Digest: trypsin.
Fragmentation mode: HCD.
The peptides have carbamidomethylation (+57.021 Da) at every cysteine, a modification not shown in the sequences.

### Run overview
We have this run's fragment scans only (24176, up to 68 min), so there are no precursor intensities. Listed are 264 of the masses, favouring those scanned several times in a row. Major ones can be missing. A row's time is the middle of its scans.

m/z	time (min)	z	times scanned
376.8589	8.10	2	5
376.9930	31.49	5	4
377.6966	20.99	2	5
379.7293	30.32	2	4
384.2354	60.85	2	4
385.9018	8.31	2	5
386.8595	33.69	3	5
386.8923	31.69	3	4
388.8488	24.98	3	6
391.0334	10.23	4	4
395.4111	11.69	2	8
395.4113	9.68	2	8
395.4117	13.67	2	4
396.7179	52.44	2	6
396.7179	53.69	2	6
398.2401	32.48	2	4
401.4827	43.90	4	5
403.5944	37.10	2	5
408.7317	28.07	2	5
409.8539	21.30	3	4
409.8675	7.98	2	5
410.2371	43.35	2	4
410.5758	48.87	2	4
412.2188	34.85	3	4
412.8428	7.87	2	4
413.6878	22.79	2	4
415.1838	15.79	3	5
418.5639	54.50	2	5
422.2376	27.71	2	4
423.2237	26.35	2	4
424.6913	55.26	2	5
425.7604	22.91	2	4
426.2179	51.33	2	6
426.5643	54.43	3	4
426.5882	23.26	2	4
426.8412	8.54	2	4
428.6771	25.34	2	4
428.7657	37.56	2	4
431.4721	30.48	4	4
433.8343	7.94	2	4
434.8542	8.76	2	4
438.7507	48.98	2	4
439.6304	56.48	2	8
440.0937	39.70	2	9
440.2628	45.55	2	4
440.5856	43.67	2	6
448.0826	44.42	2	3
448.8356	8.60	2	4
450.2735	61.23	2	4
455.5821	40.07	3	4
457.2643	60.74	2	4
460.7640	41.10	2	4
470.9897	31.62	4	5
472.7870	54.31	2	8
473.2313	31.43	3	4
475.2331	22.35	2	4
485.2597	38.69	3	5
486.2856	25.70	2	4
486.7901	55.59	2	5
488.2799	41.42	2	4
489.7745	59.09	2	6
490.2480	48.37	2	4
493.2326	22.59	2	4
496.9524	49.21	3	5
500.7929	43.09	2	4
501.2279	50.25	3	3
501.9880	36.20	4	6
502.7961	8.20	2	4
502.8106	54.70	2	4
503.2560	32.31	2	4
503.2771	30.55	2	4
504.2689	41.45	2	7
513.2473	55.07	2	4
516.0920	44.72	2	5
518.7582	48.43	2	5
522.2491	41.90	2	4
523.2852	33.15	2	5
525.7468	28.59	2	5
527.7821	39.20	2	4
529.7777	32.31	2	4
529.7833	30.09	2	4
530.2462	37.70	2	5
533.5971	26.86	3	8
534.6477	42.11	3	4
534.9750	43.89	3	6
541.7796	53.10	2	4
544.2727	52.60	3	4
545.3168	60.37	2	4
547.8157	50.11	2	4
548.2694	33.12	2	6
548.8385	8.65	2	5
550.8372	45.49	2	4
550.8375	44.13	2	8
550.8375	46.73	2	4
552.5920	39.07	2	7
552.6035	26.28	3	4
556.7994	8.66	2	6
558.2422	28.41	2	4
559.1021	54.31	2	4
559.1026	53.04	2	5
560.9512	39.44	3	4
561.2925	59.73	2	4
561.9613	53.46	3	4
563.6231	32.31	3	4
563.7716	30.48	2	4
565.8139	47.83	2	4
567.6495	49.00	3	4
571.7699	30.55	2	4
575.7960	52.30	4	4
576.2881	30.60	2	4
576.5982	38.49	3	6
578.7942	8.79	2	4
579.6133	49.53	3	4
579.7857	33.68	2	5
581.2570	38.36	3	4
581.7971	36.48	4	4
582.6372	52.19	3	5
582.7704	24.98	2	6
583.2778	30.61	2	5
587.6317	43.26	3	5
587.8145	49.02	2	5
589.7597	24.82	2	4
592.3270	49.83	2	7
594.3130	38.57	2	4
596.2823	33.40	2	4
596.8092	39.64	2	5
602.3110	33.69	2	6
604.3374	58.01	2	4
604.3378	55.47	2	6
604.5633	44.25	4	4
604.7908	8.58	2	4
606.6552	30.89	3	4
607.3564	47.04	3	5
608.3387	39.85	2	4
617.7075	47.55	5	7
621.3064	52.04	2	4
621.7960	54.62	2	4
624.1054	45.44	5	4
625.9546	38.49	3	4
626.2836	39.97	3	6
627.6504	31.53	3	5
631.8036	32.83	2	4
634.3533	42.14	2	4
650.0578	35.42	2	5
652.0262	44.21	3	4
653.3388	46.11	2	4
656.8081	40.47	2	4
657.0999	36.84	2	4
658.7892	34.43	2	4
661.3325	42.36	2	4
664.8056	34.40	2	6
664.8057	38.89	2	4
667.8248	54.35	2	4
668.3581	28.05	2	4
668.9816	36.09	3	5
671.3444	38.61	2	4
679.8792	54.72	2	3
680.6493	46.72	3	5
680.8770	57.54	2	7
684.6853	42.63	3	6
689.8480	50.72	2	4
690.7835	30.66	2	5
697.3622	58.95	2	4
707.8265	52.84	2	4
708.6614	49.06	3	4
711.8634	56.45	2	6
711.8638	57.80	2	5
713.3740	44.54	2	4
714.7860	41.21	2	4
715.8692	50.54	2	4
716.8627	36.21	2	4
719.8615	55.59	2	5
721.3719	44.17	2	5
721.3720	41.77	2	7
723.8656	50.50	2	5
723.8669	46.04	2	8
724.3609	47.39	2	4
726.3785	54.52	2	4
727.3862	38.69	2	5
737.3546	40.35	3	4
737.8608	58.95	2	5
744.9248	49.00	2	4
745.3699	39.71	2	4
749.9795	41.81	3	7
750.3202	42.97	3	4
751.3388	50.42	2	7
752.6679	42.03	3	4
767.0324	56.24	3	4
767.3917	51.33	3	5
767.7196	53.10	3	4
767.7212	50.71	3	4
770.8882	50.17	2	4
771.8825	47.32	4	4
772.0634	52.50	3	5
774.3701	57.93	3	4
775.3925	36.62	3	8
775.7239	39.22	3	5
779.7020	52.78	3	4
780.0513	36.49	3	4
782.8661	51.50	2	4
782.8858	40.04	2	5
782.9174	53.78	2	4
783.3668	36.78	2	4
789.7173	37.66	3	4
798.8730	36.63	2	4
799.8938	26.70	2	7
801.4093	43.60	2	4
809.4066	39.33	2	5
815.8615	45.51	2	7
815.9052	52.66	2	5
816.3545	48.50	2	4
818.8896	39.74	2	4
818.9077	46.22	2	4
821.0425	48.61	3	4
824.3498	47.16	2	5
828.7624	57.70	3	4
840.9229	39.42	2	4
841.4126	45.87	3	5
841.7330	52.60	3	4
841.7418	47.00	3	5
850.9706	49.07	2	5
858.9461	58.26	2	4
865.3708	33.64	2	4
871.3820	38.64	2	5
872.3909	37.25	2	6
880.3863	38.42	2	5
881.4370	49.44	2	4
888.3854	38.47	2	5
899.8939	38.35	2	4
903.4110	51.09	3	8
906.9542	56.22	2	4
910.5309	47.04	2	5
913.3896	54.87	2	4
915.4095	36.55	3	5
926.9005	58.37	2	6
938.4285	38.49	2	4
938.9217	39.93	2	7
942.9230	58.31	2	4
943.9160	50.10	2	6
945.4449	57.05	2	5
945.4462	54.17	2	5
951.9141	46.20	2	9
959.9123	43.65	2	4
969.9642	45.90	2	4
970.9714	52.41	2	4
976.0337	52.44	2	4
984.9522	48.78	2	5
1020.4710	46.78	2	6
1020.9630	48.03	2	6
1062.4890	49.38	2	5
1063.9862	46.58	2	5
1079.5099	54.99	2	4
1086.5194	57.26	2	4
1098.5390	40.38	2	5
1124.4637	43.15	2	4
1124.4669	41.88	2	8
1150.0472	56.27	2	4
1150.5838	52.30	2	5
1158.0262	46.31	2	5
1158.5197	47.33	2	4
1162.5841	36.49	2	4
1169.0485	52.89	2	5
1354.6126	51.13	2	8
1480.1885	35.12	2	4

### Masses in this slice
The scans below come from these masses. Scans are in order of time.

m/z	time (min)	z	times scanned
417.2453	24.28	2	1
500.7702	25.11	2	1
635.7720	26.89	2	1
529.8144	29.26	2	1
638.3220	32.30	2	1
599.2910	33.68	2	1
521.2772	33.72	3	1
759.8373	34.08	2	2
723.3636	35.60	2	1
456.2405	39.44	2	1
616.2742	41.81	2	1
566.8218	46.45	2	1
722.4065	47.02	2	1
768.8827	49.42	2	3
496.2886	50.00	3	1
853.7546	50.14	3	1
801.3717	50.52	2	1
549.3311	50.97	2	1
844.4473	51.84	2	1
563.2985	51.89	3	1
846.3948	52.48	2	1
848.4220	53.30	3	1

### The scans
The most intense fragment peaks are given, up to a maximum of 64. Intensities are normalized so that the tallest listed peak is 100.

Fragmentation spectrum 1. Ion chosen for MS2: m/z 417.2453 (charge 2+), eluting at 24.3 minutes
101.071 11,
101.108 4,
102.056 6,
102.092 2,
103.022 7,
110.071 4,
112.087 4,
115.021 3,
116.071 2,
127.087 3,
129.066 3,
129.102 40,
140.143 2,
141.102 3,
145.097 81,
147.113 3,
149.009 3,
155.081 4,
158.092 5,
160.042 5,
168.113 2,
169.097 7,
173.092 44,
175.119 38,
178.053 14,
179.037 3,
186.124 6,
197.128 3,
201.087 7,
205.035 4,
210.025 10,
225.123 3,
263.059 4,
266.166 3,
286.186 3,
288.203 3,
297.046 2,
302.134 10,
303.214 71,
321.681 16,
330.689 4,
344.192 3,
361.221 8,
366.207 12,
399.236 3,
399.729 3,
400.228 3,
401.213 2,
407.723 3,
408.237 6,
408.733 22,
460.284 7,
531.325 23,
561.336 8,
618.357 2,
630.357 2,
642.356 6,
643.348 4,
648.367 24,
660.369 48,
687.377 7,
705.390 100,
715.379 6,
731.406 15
Labelled peaks: 101.108 -> a1, 112.087 -> imm. R-NH3, 158.092 -> y1-NH3, 168.113 -> b2-H2O, 169.097 -> b2-NH3, 175.119 -> y1, 186.124 -> b2, 344.192 -> y3-NH3, 361.221 -> y3, 408.237 -> p-H2O²⁺, 408.733 -> p-NH3²⁺, 460.284 -> y4, 561.336 -> y5, 630.357 -> y6-H2O, 648.367 -> y6, 687.377 -> y7-H2O, 705.390 -> y7
Peptide call: KGSTVSVR
Match confidence: very high, 99%
Other contenders: nothing close
Likely co-fragmented peptide: TAEDLRK (2+, m/z 416.73): 147.113 -> y1, 173.092 -> b2, 302.134 -> b3, 303.214 -> y2, 531.325 -> y4, 660.369 -> y5, 731.406 -> y6

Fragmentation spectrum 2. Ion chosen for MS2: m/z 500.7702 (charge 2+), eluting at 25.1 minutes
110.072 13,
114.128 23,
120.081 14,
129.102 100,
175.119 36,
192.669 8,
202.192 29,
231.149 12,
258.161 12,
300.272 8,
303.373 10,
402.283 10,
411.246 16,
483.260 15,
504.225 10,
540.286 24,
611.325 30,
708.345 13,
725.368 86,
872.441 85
Labelled peaks: 110.072 -> imm. H, 120.081 -> imm. F, 175.119 -> y1, 258.161 -> b2-H2O, 411.246 -> y3, 540.286 -> y4, 611.325 -> y5, 708.345 -> y6-NH3, 725.368 -> y6, 872.441 -> y7
Peptide call: KFNAEVHR
Match confidence: very high, 99%
Other contenders: nothing close

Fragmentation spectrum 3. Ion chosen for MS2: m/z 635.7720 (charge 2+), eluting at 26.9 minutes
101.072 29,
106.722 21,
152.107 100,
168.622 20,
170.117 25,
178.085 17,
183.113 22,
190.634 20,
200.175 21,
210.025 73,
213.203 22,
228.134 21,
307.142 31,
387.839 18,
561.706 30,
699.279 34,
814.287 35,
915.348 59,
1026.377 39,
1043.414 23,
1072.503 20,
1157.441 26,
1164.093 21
Labelled peaks: 101.072 -> imm. Q, 228.134 -> b2, 307.142 -> y2, 699.279 -> y5, 915.348 -> y7, 1026.377 -> y8-NH3, 1043.414 -> y8, 1157.441 -> y9
Peptide call: INQTDDNYCK
Match confidence: very high, 99%
Other contenders: nothing close

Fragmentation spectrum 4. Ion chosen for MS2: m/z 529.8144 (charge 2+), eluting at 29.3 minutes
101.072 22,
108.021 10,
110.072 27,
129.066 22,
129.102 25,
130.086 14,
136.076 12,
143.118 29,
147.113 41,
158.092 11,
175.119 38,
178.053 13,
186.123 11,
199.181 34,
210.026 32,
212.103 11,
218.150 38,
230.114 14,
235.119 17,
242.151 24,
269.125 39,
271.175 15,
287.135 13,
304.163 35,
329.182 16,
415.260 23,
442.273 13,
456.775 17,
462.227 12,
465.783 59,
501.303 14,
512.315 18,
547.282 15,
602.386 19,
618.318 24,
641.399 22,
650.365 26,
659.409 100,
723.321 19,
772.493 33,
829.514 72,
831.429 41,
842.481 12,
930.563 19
Labelled peaks: 101.072 -> a1, 129.102 -> y1-H2O, 130.086 -> y1-NH3, 147.113 -> y1, 212.103 -> b2-H2O, 230.114 -> b2, 242.151 -> internal ALG, 329.182 -> b3, 415.260 -> y8²⁺, 456.775 -> y9-H2O²⁺, 465.783 -> y9²⁺, 641.399 -> y6-H2O, 659.409 -> y6, 829.514 -> y8, 930.563 -> y9
Peptide call: QTVALGQITK
Match confidence: moderate, 65%
Other contenders: nothing close

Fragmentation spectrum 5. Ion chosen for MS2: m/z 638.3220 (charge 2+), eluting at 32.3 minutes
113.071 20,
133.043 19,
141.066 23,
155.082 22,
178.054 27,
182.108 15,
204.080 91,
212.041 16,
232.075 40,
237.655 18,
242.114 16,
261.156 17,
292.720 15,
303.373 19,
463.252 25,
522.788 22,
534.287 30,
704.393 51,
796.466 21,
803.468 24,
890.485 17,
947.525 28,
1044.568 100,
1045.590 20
Labelled peaks: 133.043 -> a1, 155.082 -> internal PG, 204.080 -> a2, 232.075 -> b2, 242.114 -> internal PGS, 261.156 -> y2, 463.252 -> y4, 522.788 -> y11²⁺, 534.287 -> y5, 704.393 -> y7, 803.468 -> y8, 890.485 -> y9, 947.525 -> y10, 1044.568 -> y11
Peptide call: CAPGSVGIATTNK
Match confidence: very high, 99%
Other contenders: nothing close

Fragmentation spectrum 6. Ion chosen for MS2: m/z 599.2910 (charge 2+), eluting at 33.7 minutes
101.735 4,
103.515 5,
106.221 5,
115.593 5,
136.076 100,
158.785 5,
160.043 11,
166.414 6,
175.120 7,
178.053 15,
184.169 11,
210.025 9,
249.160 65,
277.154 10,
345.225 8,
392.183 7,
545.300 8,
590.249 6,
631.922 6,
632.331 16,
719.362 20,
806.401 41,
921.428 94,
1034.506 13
Labelled peaks: 136.076 -> imm. Y, 175.120 -> y1, 249.160 -> a2, 277.154 -> b2, 345.225 -> y3, 392.183 -> b3, 545.300 -> y5, 632.331 -> y6, 719.362 -> y7, 806.401 -> y8, 921.428 -> y9, 1034.506 -> y10
Peptide call: YLDSSSAEAVR
Match confidence: very high, 99%
Other contenders: nothing close

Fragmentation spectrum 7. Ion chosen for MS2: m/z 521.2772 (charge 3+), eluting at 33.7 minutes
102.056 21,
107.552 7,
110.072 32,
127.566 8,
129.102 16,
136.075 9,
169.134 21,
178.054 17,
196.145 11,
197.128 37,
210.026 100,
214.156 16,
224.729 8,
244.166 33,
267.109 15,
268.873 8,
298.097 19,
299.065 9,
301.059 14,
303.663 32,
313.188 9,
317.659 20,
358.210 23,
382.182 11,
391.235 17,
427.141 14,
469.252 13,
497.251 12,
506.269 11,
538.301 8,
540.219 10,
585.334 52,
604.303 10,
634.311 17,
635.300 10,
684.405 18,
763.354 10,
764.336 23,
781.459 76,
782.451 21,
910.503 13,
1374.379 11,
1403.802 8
Labelled peaks: 102.056 -> imm. E, 110.072 -> imm. H, 129.102 -> y1-H2O, 169.134 -> internal PV-CO, 197.128 -> internal PV, 214.156 -> a2, 244.166 -> y2, 267.109 -> internal HE, 298.097 -> internal CH, 317.659 -> b5-H2O²⁺, 358.210 -> y3, 382.182 -> b6-H2O²⁺, 391.235 -> y7²⁺, 427.141 -> internal CHE, 497.251 -> b4-H2O, 538.301 -> internal PVVQN, 585.334 -> y5, 604.303 -> y10²⁺, 634.311 -> b5-H2O, 635.300 -> b5-NH3, 684.405 -> y6, 763.354 -> b6-H2O, 764.336 -> b6-NH3, 781.459 -> y7, 910.503 -> y8
Peptide call: QLLCHEPVVQNPK
Match confidence: very high, 99%
Other contenders: nothing close

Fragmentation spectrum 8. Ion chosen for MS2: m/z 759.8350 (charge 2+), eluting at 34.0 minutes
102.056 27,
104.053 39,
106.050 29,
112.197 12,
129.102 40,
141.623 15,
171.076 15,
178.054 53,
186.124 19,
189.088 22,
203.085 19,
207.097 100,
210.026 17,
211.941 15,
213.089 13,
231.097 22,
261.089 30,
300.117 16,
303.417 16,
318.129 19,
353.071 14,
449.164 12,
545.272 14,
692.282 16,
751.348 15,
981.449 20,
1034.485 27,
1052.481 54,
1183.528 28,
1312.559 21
Labelled peaks: 102.056 -> imm. E, 104.053 -> imm. M, 106.050 -> y1, 186.124 -> b2, 189.088 -> y2-H2O, 203.085 -> internal AM, 207.097 -> y2, 231.097 -> internal TE, 261.089 -> internal ME, 318.129 -> y3-H2O, 449.164 -> y4-H2O, 692.282 -> y7-H2O, 981.449 -> b9, 1034.485 -> b10-H2O, 1052.481 -> b10, 1183.528 -> b11, 1312.559 -> b12
Peptide call: GKYTEETATAMETS
Match confidence: high, 90%
Other contenders: nothing close

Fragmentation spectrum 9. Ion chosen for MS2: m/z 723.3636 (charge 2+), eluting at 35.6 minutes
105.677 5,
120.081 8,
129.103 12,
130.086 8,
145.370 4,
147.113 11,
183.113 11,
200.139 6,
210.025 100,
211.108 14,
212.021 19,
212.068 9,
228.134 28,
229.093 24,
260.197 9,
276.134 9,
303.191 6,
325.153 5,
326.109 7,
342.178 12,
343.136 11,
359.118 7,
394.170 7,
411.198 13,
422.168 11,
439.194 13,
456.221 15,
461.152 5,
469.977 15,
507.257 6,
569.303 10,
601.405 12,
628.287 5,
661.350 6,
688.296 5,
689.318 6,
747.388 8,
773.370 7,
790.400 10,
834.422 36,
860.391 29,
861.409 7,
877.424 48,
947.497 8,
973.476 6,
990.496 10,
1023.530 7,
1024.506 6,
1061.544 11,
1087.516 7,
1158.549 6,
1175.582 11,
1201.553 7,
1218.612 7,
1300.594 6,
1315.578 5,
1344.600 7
Labelled peaks: 129.103 -> y1-H2O, 130.086 -> y1-NH3, 147.113 -> y1, 200.139 -> a2, 211.108 -> b2-NH3, 228.134 -> b2, 260.197 -> y2, 325.153 -> b3-NH3, 342.178 -> b3, 343.136 -> internal NNN, 439.194 -> b4-NH3, 456.221 -> b4, 461.152 -> internal SEED, 569.303 -> b5, 661.350 -> y5, 773.370 -> y6-NH3, 790.400 -> y6, 860.391 -> y7-NH3, 877.424 -> y7, 973.476 -> y8-NH3, 1087.516 -> y9-NH3
Peptide call: INNNLSEEDR(+0.98)LK
Match confidence: high, 90%
Other contenders: nothing close

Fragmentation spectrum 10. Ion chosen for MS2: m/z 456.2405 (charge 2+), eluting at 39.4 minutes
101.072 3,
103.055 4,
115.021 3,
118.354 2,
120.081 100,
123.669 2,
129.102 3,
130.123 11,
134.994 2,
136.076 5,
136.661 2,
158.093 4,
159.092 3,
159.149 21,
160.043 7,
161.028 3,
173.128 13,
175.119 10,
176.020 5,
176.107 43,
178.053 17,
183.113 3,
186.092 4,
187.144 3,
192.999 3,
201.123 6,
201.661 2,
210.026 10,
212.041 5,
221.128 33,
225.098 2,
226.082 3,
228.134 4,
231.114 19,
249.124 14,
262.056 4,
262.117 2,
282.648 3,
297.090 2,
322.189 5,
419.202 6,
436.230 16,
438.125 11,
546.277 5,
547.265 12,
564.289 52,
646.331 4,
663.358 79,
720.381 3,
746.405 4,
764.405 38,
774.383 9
Labelled peaks: 101.072 -> imm. Q, 120.081 -> imm. F, 158.093 -> y1-NH3, 173.128 -> internal TV-CO, 175.119 -> y1, 183.113 -> internal TV-H2O, 201.123 -> internal TV, 221.128 -> a2, 228.134 -> internal VQ, 231.114 -> b2-H2O, 249.124 -> b2, 262.117 -> internal NF, 282.648 -> y4²⁺, 322.189 -> y2, 419.202 -> y3-NH3, 436.230 -> y3, 546.277 -> y4-H2O, 547.265 -> y4-NH3, 564.289 -> y4, 646.331 -> y5-NH3, 663.358 -> y5, 764.405 -> y6
Peptide call: FTVQNFR
Match confidence: very high, 99%
Other contenders: nothing close

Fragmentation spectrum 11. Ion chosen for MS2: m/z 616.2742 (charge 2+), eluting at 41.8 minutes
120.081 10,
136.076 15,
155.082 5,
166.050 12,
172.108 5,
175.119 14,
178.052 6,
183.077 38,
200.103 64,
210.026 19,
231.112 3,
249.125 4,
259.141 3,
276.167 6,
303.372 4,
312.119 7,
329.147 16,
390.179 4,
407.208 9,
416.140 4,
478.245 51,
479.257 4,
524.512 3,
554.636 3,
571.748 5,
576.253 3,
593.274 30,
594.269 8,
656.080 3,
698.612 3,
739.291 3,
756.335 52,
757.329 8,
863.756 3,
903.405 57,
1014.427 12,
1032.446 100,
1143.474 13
Labelled peaks: 120.081 -> imm. F, 136.076 -> imm. Y, 172.108 -> a2, 175.119 -> y1, 183.077 -> b2-NH3, 200.103 -> b2, 259.141 -> y2-NH3, 276.167 -> y2, 312.119 -> b3-NH3, 329.147 -> b3, 390.179 -> y3-NH3, 407.208 -> y3, 478.245 -> y4, 571.748 -> y9-H2O²⁺, 593.274 -> y5, 756.335 -> y6, 903.405 -> y7, 1032.446 -> y8, 1143.474 -> y9-NH3
Peptide call: AQEFYDAMTR
Match confidence: very high, 99%
Other contenders: nothing close

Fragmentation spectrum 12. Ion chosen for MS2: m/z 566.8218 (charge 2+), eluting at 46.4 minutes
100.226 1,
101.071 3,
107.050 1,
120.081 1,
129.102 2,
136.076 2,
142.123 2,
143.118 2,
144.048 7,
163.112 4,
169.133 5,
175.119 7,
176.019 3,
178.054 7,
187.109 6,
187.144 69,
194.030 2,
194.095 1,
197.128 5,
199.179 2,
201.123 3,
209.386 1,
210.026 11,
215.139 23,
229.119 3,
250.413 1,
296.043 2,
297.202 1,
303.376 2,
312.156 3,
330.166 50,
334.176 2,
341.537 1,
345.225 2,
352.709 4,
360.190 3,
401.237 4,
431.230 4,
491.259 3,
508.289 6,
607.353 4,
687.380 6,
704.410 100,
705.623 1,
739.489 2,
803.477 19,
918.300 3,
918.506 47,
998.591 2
Labelled peaks: 136.076 -> imm. Y, 175.119 -> y1, 187.144 -> a2, 197.128 -> b2-H2O, 201.123 -> internal LD-CO, 215.139 -> b2, 229.119 -> internal LD, 312.156 -> b3-H2O, 330.166 -> b3, 334.176 -> internal VYA, 345.225 -> y3, 352.709 -> y6²⁺, 360.190 -> internal PVY, 431.230 -> internal PVYA, 491.259 -> y4-NH3, 508.289 -> y4, 607.353 -> y5, 687.380 -> y6-NH3, 704.410 -> y6, 803.477 -> y7, 918.506 -> y8
Peptide call: TLDVPVYAVR
Match confidence: very high, 99%
Other contenders: nothing close

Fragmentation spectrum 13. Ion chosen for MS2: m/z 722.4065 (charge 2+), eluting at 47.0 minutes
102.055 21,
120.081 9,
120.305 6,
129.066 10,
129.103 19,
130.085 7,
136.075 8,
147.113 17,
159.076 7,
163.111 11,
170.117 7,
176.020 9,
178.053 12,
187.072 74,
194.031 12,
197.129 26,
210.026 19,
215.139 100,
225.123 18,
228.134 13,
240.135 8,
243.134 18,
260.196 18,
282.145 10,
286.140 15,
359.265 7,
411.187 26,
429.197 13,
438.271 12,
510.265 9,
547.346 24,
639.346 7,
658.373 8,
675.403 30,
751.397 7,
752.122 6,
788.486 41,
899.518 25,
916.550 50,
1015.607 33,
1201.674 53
Labelled peaks: 102.055 -> a1, 129.103 -> y1-H2O, 130.085 -> y1-NH3, 147.113 -> y1, 159.076 -> internal GE-CO, 187.072 -> internal GE, 215.139 -> a2, 225.123 -> b2-H2O, 228.134 -> internal VQ, 243.134 -> b2, 260.196 -> y2, 282.145 -> b3-H2O, 286.140 -> internal GEV, 359.265 -> y3, 411.187 -> b4-H2O, 429.197 -> b4, 547.346 -> y5, 658.373 -> y6-NH3, 675.403 -> y6, 751.397 -> b7-H2O, 788.486 -> y7, 899.518 -> y8-NH3, 916.550 -> y8, 1015.607 -> y9, 1201.674 -> y11
Peptide call: EIGEVQLQSTVLK
Match confidence: very high, 99%
Other contenders: nothing close

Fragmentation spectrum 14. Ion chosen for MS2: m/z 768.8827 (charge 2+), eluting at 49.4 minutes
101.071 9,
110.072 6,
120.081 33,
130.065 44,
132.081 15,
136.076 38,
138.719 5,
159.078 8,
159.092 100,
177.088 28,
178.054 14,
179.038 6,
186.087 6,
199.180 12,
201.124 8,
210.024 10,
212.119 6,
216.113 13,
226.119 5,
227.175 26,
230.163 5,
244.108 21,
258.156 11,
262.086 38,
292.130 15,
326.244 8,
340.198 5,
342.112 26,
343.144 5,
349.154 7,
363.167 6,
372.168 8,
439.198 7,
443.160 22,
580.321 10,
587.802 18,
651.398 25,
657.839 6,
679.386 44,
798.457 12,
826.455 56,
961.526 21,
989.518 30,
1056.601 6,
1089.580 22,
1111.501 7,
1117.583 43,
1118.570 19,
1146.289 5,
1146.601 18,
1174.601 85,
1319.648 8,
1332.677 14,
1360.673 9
Labelled peaks: 101.071 -> imm. Q, 120.081 -> imm. F, 136.076 -> imm. Y, 159.078 -> y2-H2O, 159.092 -> imm. W, 177.088 -> y2, 186.087 -> internal QG, 216.113 -> internal GW-CO, 226.119 -> internal PAG, 230.163 -> a2, 244.108 -> internal GW, 258.156 -> b2, 292.130 -> internal YQ, 340.198 -> b7²⁺, 363.167 -> y3, 372.168 -> internal QGW, 439.198 -> internal FYQ, 580.321 -> b6, 587.802 -> b11²⁺, 651.398 -> a7, 679.386 -> b7, 798.457 -> a8, 826.455 -> b8, 961.526 -> a9, 989.518 -> b9, 1089.580 -> a10, 1117.583 -> b10, 1146.601 -> a11, 1174.601 -> b11, 1332.677 -> a12, 1360.673 -> b12
Peptide call: RTPPAGVFYQGWSA
Match confidence: very high, 99%
Other contenders: nothing close

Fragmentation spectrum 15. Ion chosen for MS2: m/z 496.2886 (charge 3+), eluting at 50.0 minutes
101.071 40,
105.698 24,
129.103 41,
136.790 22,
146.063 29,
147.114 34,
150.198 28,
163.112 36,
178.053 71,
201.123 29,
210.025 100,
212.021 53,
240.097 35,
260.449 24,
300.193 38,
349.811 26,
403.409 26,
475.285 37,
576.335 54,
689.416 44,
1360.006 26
Labelled peaks: 101.071 -> imm. Q, 129.103 -> y1-H2O, 147.114 -> y1, 201.123 -> b2, 300.193 -> b3, 475.285 -> y4, 576.335 -> y5, 689.416 -> y6
Peptide call: ISVLEQQLTSLQK
Match confidence: very high, 99%
Other contenders: nothing close

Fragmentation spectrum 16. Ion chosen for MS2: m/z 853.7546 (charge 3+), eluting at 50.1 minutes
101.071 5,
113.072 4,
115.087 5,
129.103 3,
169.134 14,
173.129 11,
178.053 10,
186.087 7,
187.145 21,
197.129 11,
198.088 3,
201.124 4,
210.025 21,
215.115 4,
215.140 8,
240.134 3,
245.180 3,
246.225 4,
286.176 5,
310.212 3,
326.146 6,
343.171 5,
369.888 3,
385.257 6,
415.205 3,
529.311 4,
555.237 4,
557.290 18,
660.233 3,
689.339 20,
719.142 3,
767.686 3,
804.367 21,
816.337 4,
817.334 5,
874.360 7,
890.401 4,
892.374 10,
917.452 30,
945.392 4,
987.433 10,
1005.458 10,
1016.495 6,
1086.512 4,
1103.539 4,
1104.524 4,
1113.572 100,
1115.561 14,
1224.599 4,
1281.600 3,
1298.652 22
Labelled peaks: 187.145 -> a2, 197.129 -> b2-H2O, 215.140 -> b2, 286.176 -> b3, 310.212 -> internal PVL, 343.171 -> internal RGQ(+0.98), 385.257 -> y3, 415.205 -> b4-H2O, 529.311 -> y5, 557.290 -> y10²⁺, 689.339 -> y6, 804.367 -> y7, 817.334 -> b8-H2O, 874.360 -> b9-H2O, 892.374 -> b9, 917.452 -> y8, 1005.458 -> b10, 1086.512 -> b11-H2O, 1104.524 -> b11, 1113.572 -> y10, 1224.599 -> y11-H2O
Peptide call: TIAM(+15.99)DGTEGLVRGQ(+0.98)PVLDCGSPIR
Match confidence: low, 60%
Other contenders: TIAM(+15.99)DGTEGLVRGQPVLDCGSPIR with an M+1 precursor, very low, 30%

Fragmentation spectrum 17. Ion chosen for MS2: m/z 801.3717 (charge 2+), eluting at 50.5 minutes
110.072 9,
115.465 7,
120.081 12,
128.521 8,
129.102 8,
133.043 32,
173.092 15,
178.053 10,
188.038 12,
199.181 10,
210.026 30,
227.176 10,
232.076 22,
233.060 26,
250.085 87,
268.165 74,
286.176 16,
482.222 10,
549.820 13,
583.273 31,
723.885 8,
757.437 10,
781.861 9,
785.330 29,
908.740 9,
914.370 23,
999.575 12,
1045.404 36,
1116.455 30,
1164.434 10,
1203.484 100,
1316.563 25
Labelled peaks: 129.102 -> y1-H2O, 173.092 -> b2, 199.181 -> internal LL-CO, 227.176 -> internal LL, 268.165 -> b3-H2O, 286.176 -> b3, 482.222 -> y4, 583.273 -> y5, 785.330 -> y7, 914.370 -> y8, 1045.404 -> y9, 1116.455 -> y10, 1203.484 -> y11, 1316.563 -> y12
Peptide call: ATLLSAMESDTGYDK
Match confidence: very high, 99%
Other contenders: nothing close

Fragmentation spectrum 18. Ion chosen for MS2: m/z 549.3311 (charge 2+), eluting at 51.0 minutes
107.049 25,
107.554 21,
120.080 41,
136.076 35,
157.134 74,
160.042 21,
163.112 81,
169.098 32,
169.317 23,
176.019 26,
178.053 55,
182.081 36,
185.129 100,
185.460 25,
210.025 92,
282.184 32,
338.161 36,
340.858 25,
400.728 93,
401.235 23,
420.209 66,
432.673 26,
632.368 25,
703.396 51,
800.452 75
Labelled peaks: 157.134 -> a2, 169.098 -> internal PA, 185.129 -> b2, 400.728 -> y8²⁺, 420.209 -> y4, 632.368 -> y6, 703.396 -> y7, 800.452 -> y8
Peptide call: ALLPALVN(+0.98)GTK
Match confidence: high, 90%
Other contenders: nothing close

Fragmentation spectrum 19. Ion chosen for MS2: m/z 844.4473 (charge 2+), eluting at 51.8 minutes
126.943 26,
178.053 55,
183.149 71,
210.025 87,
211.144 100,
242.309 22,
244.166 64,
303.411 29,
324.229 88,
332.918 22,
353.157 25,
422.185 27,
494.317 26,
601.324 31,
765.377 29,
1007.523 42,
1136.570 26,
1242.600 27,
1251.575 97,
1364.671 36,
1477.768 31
Labelled peaks: 183.149 -> a2, 211.144 -> b2, 244.166 -> y2, 324.229 -> b3, 601.324 -> y6, 1007.523 -> y10, 1136.570 -> y11, 1251.575 -> y12, 1364.671 -> y13, 1477.768 -> y14
Peptide call: LPLIDESTAFGTQAPK
Match confidence: high, 90%
Other contenders: nothing close

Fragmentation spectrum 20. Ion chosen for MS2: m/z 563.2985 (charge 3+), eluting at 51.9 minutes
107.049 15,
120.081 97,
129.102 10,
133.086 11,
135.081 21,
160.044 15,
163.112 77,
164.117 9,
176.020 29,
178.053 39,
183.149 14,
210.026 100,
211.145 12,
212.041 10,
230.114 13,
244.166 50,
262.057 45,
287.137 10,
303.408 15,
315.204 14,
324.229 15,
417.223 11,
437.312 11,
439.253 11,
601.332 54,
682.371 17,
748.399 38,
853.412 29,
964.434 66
Same neutral mass as scan 19, at another charge and at about the same time. Shared peaks include that scan's b2, b3, y2 and y6.
Labelled peaks: 120.081 -> imm. F, 129.102 -> y1-H2O, 183.149 -> a2, 211.145 -> b2, 244.166 -> y2, 287.137 -> internal GTQ, 315.204 -> y3, 324.229 -> b3, 437.312 -> b4, 439.253 -> internal PLID, 601.332 -> y6, 748.399 -> y7
Peptide call: LPLIDESTAFGTQAPK
Match confidence: high, 90%
Other contenders: nothing close

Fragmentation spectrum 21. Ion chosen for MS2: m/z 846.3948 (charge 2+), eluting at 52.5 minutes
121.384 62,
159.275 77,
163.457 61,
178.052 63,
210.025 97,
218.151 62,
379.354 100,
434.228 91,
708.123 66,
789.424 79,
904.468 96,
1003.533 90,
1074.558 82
Labelled peaks: 218.151 -> y2, 434.228 -> y4, 789.424 -> y7, 904.468 -> y8, 1003.533 -> y9, 1074.558 -> y10
Peptide call: EEACQAVDEILTDAK
Match confidence: high, 90%
Other contenders: nothing close

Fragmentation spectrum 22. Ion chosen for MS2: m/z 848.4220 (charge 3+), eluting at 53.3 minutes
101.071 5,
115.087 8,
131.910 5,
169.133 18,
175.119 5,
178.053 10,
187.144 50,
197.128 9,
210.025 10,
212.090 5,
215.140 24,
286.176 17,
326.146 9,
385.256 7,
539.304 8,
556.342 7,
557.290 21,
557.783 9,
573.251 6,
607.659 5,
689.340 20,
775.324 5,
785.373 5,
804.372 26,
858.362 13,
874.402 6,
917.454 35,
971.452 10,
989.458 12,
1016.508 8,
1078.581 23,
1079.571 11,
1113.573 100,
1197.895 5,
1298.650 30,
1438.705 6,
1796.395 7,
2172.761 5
Labelled peaks: 175.119 -> y1, 187.144 -> a2, 197.128 -> b2-H2O, 215.140 -> b2, 286.176 -> b3, 385.256 -> y3, 557.290 -> y10²⁺, 689.340 -> y6, 804.372 -> y7, 858.362 -> b9-H2O, 917.454 -> y8, 971.452 -> b10-H2O, 989.458 -> b10, 1113.573 -> y10, 1438.705 -> y13-NH3
Peptide call: TIAMDGTEGLVRGQ(+0.98)PVLDCGSPIR
Match confidence: low, 45%
Other contenders: TIAMDGTEGLVRGQPVLDCGSPIR with an M+1 precursor, low, 40%

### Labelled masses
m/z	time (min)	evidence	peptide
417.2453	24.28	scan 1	KGSTVSVR
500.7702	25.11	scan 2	KFNAEVHR
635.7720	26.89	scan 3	INQTDDNYCK
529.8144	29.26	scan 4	QTVALGQITK (uncertain)
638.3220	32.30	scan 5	CAPGSVGIATTNK
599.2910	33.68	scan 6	YLDSSSAEAVR
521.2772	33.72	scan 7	QLLCHEPVVQNPK
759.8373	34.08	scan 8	GKYTEETATAMETS
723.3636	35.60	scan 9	INNNLSEEDR(+0.98)LK
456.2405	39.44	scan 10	FTVQNFR
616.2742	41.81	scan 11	AQEFYDAMTR
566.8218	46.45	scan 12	TLDVPVYAVR
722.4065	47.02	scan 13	EIGEVQLQSTVLK
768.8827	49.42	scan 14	RTPPAGVFYQGWSA
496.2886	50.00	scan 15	ISVLEQQLTSLQK
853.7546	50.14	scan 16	TIAM(+15.99)DGTEGLVRGQ(+0.98)PVLDCGSPIR (uncertain)
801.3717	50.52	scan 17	ATLLSAMESDTGYDK
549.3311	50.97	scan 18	ALLPALVN(+0.98)GTK
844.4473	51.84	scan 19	LPLIDESTAFGTQAPK
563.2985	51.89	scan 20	LPLIDESTAFGTQAPK
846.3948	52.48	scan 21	EEACQAVDEILTDAK
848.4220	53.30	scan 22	TIAMDGTEGLVRGQ(+0.98)PVLDCGSPIR (uncertain)